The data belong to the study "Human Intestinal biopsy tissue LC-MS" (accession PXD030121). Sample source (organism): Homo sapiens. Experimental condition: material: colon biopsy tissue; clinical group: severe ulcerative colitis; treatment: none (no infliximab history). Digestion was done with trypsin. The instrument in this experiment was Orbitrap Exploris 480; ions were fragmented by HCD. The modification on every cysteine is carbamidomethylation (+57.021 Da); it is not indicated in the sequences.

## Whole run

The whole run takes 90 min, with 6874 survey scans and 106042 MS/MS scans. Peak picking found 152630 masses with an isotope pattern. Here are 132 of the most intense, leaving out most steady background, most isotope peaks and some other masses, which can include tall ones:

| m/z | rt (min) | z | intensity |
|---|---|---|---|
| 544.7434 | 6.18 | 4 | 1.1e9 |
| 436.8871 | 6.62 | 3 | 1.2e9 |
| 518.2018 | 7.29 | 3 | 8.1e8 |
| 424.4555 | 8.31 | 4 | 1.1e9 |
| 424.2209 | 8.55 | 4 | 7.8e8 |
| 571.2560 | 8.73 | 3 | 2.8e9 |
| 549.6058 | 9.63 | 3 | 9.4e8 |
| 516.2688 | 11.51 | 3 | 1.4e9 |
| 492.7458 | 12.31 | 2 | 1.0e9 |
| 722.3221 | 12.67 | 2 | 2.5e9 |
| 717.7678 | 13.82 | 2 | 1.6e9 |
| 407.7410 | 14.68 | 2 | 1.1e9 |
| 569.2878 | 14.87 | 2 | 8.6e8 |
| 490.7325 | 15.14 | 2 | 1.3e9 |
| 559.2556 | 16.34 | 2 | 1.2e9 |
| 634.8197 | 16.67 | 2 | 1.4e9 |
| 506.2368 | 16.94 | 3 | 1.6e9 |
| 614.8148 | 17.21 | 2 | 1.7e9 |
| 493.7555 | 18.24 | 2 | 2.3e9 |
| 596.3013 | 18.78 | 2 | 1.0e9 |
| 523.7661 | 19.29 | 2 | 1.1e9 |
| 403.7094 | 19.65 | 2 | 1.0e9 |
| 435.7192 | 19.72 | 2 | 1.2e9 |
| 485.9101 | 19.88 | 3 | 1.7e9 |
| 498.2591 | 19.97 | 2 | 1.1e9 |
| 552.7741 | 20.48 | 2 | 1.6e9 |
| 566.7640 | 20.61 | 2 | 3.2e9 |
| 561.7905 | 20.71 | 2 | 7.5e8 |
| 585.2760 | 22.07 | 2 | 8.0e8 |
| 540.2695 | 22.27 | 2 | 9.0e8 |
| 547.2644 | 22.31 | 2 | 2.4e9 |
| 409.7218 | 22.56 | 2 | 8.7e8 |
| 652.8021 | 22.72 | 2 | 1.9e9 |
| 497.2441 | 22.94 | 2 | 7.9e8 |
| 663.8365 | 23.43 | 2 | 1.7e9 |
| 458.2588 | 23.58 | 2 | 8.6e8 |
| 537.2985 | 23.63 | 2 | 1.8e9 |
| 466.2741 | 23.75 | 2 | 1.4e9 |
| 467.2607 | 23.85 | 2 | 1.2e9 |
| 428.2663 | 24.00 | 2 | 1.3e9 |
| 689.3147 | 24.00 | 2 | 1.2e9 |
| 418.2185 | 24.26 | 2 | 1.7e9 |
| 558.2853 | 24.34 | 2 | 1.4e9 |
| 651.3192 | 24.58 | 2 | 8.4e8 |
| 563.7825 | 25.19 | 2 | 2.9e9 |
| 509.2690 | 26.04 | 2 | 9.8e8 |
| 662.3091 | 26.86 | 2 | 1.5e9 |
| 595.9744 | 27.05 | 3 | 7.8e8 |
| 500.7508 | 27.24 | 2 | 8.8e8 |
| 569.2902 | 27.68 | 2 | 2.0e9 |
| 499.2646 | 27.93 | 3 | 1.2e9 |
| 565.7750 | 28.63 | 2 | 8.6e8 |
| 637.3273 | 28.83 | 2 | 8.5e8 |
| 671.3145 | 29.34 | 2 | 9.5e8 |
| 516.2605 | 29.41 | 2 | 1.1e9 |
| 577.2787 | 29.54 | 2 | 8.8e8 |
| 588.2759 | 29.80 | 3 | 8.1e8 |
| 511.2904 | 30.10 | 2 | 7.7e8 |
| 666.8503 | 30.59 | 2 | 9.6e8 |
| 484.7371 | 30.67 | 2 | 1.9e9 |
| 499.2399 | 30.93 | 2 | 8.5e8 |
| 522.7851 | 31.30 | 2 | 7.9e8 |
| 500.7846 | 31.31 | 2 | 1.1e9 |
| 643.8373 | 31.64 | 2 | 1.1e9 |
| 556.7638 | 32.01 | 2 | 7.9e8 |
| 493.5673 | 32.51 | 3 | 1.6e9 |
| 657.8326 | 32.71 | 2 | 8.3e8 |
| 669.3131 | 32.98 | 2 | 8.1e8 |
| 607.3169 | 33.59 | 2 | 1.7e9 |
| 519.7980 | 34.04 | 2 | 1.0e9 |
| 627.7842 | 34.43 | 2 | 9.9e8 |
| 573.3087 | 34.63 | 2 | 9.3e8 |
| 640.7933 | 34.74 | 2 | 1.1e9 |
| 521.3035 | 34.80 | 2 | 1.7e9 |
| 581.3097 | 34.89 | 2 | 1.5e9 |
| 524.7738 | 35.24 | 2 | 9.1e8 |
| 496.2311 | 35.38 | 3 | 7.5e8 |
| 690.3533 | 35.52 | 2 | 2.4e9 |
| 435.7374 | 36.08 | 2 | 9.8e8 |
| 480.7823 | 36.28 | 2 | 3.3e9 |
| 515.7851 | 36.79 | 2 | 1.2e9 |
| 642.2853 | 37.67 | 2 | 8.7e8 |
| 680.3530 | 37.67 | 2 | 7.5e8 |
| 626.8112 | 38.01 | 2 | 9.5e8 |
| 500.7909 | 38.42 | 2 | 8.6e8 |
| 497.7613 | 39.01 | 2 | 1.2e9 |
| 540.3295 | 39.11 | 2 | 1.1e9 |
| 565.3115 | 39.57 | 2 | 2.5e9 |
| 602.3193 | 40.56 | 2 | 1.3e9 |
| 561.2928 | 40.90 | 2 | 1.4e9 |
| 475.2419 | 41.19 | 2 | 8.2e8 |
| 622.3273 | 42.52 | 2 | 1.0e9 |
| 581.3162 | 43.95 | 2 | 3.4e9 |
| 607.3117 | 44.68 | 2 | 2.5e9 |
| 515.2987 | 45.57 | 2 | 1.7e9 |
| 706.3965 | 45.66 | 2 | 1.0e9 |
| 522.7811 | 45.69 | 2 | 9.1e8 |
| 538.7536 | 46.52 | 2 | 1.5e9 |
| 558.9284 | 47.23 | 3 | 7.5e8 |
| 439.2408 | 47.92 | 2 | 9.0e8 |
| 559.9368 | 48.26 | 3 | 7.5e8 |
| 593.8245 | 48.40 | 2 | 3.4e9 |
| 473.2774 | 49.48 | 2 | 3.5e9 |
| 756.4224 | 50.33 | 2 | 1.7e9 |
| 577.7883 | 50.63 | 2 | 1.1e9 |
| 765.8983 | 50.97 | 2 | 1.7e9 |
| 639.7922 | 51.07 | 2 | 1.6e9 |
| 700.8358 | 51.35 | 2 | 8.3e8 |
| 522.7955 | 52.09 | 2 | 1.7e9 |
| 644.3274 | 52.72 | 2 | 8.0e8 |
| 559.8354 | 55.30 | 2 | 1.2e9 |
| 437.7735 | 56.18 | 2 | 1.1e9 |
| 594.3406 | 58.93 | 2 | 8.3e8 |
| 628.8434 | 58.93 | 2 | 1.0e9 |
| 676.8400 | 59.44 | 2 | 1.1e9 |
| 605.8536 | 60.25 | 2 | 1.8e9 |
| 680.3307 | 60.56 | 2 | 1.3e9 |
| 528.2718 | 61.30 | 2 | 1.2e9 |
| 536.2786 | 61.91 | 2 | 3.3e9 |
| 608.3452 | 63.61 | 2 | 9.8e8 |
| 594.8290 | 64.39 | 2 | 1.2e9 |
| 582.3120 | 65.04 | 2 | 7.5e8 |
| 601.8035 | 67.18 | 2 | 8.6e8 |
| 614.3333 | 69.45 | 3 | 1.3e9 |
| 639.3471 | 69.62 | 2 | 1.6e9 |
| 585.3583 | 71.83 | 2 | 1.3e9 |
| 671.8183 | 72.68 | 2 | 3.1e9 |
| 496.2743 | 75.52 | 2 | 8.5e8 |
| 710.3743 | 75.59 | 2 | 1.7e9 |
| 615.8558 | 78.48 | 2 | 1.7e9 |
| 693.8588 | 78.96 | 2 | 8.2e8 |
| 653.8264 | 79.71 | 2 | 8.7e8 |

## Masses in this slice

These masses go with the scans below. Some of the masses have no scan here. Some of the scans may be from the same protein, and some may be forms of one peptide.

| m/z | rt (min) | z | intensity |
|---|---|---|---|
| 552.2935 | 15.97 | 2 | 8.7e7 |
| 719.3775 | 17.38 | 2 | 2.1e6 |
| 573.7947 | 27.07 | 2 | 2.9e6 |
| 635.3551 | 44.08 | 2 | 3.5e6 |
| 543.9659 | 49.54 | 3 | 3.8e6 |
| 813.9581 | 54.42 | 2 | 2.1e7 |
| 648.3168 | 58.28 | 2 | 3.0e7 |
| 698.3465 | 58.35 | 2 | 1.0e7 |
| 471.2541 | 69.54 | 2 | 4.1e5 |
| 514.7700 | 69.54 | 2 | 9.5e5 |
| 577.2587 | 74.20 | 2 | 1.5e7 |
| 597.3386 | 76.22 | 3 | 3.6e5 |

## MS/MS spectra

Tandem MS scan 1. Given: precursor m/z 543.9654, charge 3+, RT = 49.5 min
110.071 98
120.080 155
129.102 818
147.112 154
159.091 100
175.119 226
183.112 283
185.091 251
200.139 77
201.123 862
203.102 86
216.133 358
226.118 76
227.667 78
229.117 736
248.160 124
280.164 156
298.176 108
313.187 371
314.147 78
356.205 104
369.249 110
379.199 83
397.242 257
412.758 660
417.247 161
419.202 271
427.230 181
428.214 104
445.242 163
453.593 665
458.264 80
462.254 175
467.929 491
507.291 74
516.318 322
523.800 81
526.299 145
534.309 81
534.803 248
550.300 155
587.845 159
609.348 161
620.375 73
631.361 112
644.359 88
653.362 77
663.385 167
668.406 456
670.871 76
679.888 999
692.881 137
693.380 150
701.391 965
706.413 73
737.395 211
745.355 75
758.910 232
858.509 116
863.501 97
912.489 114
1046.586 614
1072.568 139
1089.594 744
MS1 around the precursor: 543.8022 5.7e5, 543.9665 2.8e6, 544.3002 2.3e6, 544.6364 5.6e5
Match: IDPSKPESILK[+43.0058]MTK (0.75); alternatively IDPSK[+43.0058]PESILKMTK (0.10); alternatively another sequence or form (0.15)
Positional isomers that this scan does not fully resolve.
From: LRP chaperone MESD (MESD, Q14696)
Peak assignments (best match): 147.112 (y(1)+ +K), 248.160 (y(2)+ +T), 379.199 (y(3)+ +M), 550.300 (y(4)+ +K[+43.0058]), 663.385 (y(5)+ +L), 863.501 (y(7)+ +SI), 1089.594 (y(9)+ +PE), 609.348 (y(10)++ +K), 701.391 (y(12)++ +PS), 467.929 (y(12)+++), 758.910 (y(13)++ +D), 229.117 (b(2)+ +ID), 129.102 (y(1)-H2O+), 1072.568 (y(9)-NH3+), 692.881 (y(12)-NH3++), 419.202 (b(8)-NH3++), 201.123 (a(2)+), 298.176 (a(3)+), 313.187 (PSK internal), 428.214 (DPSK internal), 693.380 (y(12)-NH3++ 13C)

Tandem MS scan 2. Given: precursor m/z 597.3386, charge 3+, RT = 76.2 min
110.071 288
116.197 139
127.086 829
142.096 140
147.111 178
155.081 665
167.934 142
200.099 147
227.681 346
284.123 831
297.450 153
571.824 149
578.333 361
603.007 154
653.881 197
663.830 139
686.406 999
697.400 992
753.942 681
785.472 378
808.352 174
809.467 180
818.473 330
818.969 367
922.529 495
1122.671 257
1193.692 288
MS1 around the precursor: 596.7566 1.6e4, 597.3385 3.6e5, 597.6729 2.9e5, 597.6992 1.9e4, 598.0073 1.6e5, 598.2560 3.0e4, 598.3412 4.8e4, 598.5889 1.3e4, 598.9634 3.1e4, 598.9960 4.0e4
Match: GPELSLASIHVPLESIK (0.99)
From: ADP-ribosylation factor-binding protein GGA3 (GGA3, Q9NZ52)
Peak assignments: 147.111 (y(1)+ +K), 686.406 (y(6)+), 785.472 (y(7)+ +V), 922.529 (y(8)+ +H), 1193.692 (y(11)+ +ASI), 653.881 (y(12)++ +L), 697.400 (y(13)++ +S), 753.942 (y(14)++ +L), 818.473 (y(15)++ +E), 578.333 (y(16)+++ +P), 155.081 (b(2)+ +GP), 284.123 (b(3)+ +E), 809.467 (y(15)-H2O++), 127.086 (a(2)+), 110.071 (imm H), 818.969 (y(15)++ 13C)

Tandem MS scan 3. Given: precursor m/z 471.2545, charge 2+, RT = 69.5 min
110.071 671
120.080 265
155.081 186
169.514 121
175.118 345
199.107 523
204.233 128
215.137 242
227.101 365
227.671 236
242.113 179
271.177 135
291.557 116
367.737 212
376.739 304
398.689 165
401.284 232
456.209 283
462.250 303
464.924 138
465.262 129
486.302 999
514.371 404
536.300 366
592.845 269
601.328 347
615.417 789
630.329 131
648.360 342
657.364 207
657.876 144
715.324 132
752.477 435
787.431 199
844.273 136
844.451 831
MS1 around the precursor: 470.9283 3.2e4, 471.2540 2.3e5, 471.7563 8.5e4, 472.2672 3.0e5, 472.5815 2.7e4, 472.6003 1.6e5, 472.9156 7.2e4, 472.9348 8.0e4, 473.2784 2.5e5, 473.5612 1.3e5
Match: PGSVDPLTR (0.99)
From: Serpin B6 (SERPINB6, P35237)
Peak assignments: 175.118 (y(1)+ +R), 486.302 (y(4)+ +PLT), 601.328 (y(5)+ +D), 787.431 (y(7)+ +SV), 844.451 (y(8)+ +G), 155.081 (b(2)+ +PG), 242.113 (b(3)+ +S), 456.209 (b(5)+ +VD), 462.250 (precursor-H2O++)

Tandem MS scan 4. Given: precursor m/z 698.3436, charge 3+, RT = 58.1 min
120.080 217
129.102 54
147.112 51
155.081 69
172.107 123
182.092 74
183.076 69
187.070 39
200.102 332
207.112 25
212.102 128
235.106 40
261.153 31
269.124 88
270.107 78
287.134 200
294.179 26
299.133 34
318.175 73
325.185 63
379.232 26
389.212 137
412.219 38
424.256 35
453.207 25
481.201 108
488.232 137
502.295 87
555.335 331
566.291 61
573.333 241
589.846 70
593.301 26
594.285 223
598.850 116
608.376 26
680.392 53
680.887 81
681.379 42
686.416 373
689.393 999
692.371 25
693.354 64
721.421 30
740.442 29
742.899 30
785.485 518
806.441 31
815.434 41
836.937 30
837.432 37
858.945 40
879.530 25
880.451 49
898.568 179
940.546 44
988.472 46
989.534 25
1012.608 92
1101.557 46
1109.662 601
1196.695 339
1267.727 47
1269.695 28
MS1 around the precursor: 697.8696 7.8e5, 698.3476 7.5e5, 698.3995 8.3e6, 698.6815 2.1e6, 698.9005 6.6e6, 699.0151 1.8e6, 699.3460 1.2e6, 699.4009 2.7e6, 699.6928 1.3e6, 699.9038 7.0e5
Match: ADFSGMSQTDLSLSK[+43.0058]VVHK (0.35); alternatively another sequence or form (0.65)
From: Serpin B6 (SERPINB6, P35237), if the peptide is right
Peak assignments: 147.112 (y(1)+ +K), 740.442 (y(6)+), 940.546 (y(8)+ +SL), 1269.695 (y(11)+ +TDL), 742.899 (y(13)++ +SQ), 836.937 (y(15)++ +GM), 880.451 (y(16)++ +S), 187.070 (b(2)+ +AD), 129.102 (y(1)-H2O+), 120.080 (imm F), 837.432 (y(15)++ 13C)

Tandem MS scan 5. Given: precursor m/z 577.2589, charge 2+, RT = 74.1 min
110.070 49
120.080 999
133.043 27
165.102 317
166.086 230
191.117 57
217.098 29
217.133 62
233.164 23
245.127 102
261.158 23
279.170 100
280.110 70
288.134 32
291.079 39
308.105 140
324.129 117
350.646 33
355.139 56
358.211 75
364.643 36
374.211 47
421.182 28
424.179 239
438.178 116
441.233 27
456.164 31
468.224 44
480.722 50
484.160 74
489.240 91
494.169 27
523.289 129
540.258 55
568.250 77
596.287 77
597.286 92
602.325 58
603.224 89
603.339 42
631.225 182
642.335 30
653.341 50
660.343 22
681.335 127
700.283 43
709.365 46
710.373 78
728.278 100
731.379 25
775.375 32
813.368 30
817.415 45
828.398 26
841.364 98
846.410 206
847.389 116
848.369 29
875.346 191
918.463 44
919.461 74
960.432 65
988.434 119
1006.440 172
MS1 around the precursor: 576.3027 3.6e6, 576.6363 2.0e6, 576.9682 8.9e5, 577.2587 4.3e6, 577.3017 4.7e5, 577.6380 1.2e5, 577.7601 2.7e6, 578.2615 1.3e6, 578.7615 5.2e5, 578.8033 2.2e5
Match: FCADHPFLF (0.99)
From: Serpin B6 (SERPINB6, P35237) (or a close relative)
Peak assignments: 166.086 (y(1)+ +F), 279.170 (y(2)+ +L), 523.289 (y(4)+ +PF), 660.343 (y(5)+ +H), 775.375 (y(6)+ +D), 846.410 (y(7)+ +A), 1006.440 (y(8)+ +C), 308.105 (b(2)+ +FC), 494.169 (b(4)+ +AD), 631.225 (b(5)+ +H), 728.278 (b(6)+ +P), 364.643 (b(6)++), 875.346 (b(7)+ +F), 438.178 (b(7)++), 988.434 (b(8)+ +L), 261.158 (y(2)-H2O+), 828.398 (y(7)-H2O+), 280.110 (a(2)+), 700.283 (a(6)+), 960.432 (a(8)+), 568.250 (precursor-H2O++), 217.133 (PF-CO internal), 245.127 (PF internal), 324.129 (ADH internal), 358.211 (PFL internal), 421.182 (ADHP internal), 484.160 (CADH internal), 110.070 (imm H), 120.080 (imm F), 133.043 (imm C(cam))

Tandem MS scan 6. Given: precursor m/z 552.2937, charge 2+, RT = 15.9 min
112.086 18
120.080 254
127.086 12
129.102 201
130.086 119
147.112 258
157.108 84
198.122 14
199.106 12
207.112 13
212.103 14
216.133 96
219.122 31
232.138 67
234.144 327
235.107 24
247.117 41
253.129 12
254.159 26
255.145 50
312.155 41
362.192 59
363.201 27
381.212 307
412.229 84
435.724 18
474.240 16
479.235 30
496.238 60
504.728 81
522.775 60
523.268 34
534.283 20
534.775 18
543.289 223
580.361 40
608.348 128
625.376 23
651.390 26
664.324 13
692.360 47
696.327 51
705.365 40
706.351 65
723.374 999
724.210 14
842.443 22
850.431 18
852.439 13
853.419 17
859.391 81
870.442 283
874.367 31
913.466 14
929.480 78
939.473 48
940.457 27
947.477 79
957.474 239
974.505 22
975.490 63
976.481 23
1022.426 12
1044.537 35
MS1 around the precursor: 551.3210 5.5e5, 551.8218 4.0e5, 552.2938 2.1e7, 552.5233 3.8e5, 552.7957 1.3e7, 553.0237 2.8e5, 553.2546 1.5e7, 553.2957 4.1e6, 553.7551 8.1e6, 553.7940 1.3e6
Match: RPSAPVDFSK (0.99)
From: LRP chaperone MESD (MESD, Q14696)
Peak assignments: 147.112 (y(1)+ +K), 234.144 (y(2)+ +S), 381.212 (y(3)+ +F), 496.238 (y(4)+ +D), 692.360 (y(6)+ +PV), 850.431 (y(8)+ +SA), 947.477 (y(9)+ +P), 474.240 (y(9)++), 254.159 (b(2)+ +RP), 412.229 (b(4)+ +SA), 255.145 (b(5)++ +P), 608.348 (b(6)+ +V), 723.374 (b(7)+ +D), 362.192 (b(7)++), 870.442 (b(8)+ +F), 435.724 (b(8)++), 957.474 (b(9)+ +S), 129.102 (y(1)-H2O+), 130.086 (y(1)-NH3+), 216.133 (y(2)-H2O+), 363.201 (y(3)-H2O+), 705.365 (b(7)-H2O+), 706.351 (b(7)-NH3+), 852.439 (b(8)-H2O+), 853.419 (b(8)-NH3+), 939.473 (b(9)-H2O+), 940.457 (b(9)-NH3+), 842.443 (a(8)+), 929.480 (a(9)+), 543.289 (precursor-H2O++), 207.112 (FS-CO internal), 235.107 (FS internal), 312.155 (PVD internal), 112.086 (imm R-NH3), 120.080 (imm F)

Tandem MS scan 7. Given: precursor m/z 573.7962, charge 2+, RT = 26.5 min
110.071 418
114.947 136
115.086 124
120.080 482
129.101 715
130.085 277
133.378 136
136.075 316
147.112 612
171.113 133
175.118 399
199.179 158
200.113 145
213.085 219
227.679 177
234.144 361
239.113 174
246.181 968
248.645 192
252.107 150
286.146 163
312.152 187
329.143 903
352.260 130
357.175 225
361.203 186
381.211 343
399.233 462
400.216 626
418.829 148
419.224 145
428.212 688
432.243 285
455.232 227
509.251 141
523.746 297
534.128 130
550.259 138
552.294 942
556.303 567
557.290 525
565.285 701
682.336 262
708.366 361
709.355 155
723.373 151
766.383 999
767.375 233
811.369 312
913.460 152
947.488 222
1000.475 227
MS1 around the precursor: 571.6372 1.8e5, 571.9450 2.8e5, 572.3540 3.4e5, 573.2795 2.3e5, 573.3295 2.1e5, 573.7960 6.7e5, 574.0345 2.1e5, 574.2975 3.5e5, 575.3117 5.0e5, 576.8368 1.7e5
Against scan 6, this peptide measures about 43.01 Da heavier. Shared peaks include that scan's y(1)+, y(2)+, y(3)+ and y(9)+. Moved by the same mass: scan 6's b(4)+ to 455.232, b(7)+ to 766.383, b(8)+ to 913.460, b(9)+ to 1000.475.
Match: [+43.0058]-RPSAPVDFSK (0.80); alternatively another sequence or form (0.20)
From: LRP chaperone MESD (MESD, Q14696), if the peptide is right
Peak assignments: 147.112 (y(1)+ +K), 234.144 (y(2)+ +S), 381.211 (y(3)+ +F), 947.488 (y(9)+), 200.113 (b(1)+ +[+43.0058]-R), 455.232 (b(4)+ +PSA), 552.294 (b(5)+ +P), 766.383 (b(7)+ +VD), 913.460 (b(8)+ +F), 1000.475 (b(9)+ +S), 129.101 (y(1)-H2O+), 130.085 (y(1)-NH3+), 565.285 (precursor-NH3++), 312.152 (PVD internal), 120.080 (imm F)

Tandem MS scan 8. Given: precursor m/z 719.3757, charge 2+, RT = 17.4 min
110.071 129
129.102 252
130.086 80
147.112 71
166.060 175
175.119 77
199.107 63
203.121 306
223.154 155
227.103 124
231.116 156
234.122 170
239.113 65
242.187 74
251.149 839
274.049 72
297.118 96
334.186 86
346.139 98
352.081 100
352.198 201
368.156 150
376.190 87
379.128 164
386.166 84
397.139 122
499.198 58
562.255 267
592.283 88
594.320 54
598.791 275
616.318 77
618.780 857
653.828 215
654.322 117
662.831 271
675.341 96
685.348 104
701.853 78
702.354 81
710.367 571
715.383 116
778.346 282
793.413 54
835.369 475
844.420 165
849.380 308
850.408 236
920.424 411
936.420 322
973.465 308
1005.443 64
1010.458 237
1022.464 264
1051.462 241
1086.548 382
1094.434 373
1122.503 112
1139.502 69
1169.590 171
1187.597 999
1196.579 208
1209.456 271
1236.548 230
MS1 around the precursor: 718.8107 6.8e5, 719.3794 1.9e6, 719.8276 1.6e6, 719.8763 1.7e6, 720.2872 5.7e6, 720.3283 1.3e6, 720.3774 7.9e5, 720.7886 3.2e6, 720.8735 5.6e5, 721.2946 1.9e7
Match: LHTLEEVNNNVR (0.99)
From: ADP-ribosylation factor-binding protein GGA3 (GGA3, Q9NZ52)
Peak assignments: 175.119 (y(1)+ +R), 616.318 (y(5)+), 715.383 (y(6)+ +V), 844.420 (y(7)+ +E), 973.465 (y(8)+ +E), 1086.548 (y(9)+ +L), 1187.597 (y(10)+ +T), 662.831 (y(11)++ +H), 251.149 (b(2)+ +LH), 352.198 (b(3)+ +T), 594.320 (b(5)+ +LE), 1169.590 (y(10)-H2O+), 653.828 (y(11)-H2O++), 654.322 (y(11)-NH3++), 334.186 (b(3)-H2O+), 223.154 (a(2)+), 710.367 (precursor-H2O++), 110.071 (imm H)
Looks chimeric with: EGGAAMAAGESMAQR, charge 2, m/z 718.81; its peaks: 386.166 (b(5)+), 592.283 (y(5)+), 778.346 (y(7)+), 849.380 (y(8)+), 920.424 (y(9)+), 1051.462 (y(10)+), 1122.503 (y(11)+)

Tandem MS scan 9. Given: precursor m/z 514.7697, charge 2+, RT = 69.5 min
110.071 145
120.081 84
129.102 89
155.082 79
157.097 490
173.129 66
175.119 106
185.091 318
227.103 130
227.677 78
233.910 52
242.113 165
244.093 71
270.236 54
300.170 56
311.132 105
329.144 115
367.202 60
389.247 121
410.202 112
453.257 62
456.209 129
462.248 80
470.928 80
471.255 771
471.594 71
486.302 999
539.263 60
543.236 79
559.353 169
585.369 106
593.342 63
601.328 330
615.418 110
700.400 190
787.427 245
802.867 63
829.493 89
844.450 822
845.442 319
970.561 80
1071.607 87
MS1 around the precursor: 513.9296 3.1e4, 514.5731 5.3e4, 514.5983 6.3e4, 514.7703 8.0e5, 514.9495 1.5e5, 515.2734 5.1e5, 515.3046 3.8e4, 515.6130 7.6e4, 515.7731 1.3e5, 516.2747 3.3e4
Compared with scan 3, this peptide measures about 87.03 Da heavier. The two peak together, so the shorter may have broken off the longer in the ion source. Recurring here: that scan's y(1)+, y(4)+, y(5)+, y(7)+ and y(8)+. Shifted by that mass: scan 3's b(2)+ to 242.113 (b(3)+ here), b(3)+ to 329.144 (b(4)+ here), b(5)+ to 543.236 (b(6)+ here).
Match: SPGSVDPLTR (0.99)
From: Serpin B6 (SERPINB6, P35237)
Peak assignments: 175.119 (y(1)+ +R), 389.247 (y(3)+ +LT), 486.302 (y(4)+ +P), 601.328 (y(5)+ +D), 700.400 (y(6)+ +V), 787.427 (y(7)+ +S), 844.450 (y(8)+ +G), 471.255 (y(9)++ +P), 185.091 (b(2)+ +SP), 242.113 (b(3)+ +G), 329.144 (b(4)+ +S), 543.236 (b(6)+ +VD), 462.248 (y(9)-H2O++), 311.132 (b(4)-H2O+), 410.202 (b(5)-H2O+), 157.097 (a(2)+), 155.082 (PG internal), 456.209 (PGSVD internal)

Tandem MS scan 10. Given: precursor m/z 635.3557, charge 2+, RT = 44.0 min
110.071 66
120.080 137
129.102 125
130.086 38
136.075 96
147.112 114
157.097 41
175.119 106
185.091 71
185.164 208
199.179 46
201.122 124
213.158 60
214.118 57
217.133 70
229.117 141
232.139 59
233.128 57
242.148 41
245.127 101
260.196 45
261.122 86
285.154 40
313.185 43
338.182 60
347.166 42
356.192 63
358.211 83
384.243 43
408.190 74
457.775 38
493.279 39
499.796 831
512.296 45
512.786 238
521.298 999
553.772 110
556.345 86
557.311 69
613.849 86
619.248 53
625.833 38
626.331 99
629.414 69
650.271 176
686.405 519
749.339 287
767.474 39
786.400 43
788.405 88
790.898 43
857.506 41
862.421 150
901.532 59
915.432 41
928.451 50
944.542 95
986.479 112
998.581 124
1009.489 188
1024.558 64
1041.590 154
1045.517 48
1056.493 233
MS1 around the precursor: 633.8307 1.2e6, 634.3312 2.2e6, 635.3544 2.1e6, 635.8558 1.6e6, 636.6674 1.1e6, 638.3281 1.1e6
Match: IDPSK[+43.0058]PESILK (0.90)
From: LRP chaperone MESD (MESD, Q14696)
Peak assignments: 147.112 (y(1)+ +K), 260.196 (y(2)+ +L), 686.405 (y(6)+), 857.506 (y(7)+ +K[+43.0058]), 944.542 (y(8)+ +S), 1041.590 (y(9)+ +P), 521.298 (y(9)++), 229.117 (b(2)+ +ID), 129.102 (y(1)-H2O+), 130.086 (y(1)-NH3+), 1024.558 (y(9)-NH3+), 512.296 (y(9)-H2O++), 512.786 (y(9)-NH3++), 201.122 (a(2)+), 338.182 (PSK[+43.0058]-H2O internal), 356.192 (PSK[+43.0058] internal)

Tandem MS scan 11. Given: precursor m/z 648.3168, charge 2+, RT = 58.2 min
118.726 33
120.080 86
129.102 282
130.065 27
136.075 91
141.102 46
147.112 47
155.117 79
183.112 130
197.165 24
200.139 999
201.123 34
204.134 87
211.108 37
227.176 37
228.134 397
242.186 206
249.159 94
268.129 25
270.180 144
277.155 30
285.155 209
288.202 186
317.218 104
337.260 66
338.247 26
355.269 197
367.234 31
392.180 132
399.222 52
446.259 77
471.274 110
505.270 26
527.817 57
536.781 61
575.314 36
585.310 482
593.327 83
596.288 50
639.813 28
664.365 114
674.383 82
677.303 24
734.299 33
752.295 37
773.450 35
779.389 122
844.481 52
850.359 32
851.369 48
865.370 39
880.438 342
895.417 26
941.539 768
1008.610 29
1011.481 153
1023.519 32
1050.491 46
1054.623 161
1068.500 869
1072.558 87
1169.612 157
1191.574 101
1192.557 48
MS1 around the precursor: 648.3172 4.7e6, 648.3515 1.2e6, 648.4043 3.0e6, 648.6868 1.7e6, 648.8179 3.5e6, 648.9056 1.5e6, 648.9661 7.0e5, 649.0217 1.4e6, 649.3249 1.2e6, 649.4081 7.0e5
Match: NLGMTDAFELGK (0.99)
From: Serpin B6 (SERPINB6, P35237)
Peak assignments: 147.112 (y(1)+ +K), 204.134 (y(2)+ +G), 317.218 (y(3)+ +L), 446.259 (y(4)+ +E), 593.327 (y(5)+ +F), 664.365 (y(6)+ +A), 779.389 (y(7)+ +D), 880.438 (y(8)+ +T), 1011.481 (y(9)+ +M), 1068.500 (y(10)+ +G), 228.134 (b(2)+ +NL), 285.155 (b(3)+ +G), 129.102 (y(1)-H2O+), 575.314 (y(5)-H2O+), 1050.491 (y(10)-H2O+), 211.108 (b(2)-NH3+), 268.129 (b(3)-NH3+), 200.139 (a(2)+), 120.080 (imm F)

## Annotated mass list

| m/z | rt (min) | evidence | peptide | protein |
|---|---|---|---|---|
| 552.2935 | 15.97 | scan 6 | RPSAPVDFSK | MESD |
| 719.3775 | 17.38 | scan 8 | LHTLEEVNNNVR | GGA3 |
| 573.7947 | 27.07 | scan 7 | [+43.0058]-RPSAPVDFSK (uncertain) | MESD, if the peptide is right |
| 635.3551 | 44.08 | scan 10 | IDPSK[+43.0058]PESILK | MESD |
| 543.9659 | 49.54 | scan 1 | IDPSKPESILK[+43.0058]MTK (site uncertain) | MESD |
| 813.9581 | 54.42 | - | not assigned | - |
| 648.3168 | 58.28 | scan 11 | NLGMTDAFELGK | SERPINB6 |
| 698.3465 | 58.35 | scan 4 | ADFSGMSQTDLSLSK[+43.0058]VVHK (only a guess) | SERPINB6, if the peptide is right |
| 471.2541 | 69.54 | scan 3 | PGSVDPLTR | SERPINB6 |
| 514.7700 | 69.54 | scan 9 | SPGSVDPLTR | SERPINB6 |
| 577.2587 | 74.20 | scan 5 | FCADHPFLF | SERPINB6 (or a close relative) |
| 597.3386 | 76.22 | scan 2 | GPELSLASIHVPLESIK | GGA3 |

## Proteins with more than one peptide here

- Scans 1, 6 and 10: 3 peptides of LRP chaperone MESD (MESD, Q14696). These scans cover residues 86-109 of its 234 residues. Scan 7 may belong here too.
- Scans 2 and 8: 2 peptides of ADP-ribosylation factor-binding protein GGA3 (GGA3, Q9NZ52). These scans cover residues 215-226 and 576-592 of its 723 residues.
- Scans 3, 5, 9 and 11: 4 peptides of Serpin B6 (SERPINB6, P35237). These scans cover residues 151-160, 288-299 and 349-357 of its 376 residues. 1 of the peptides could also come from a close relative. Scan 4 may belong here too.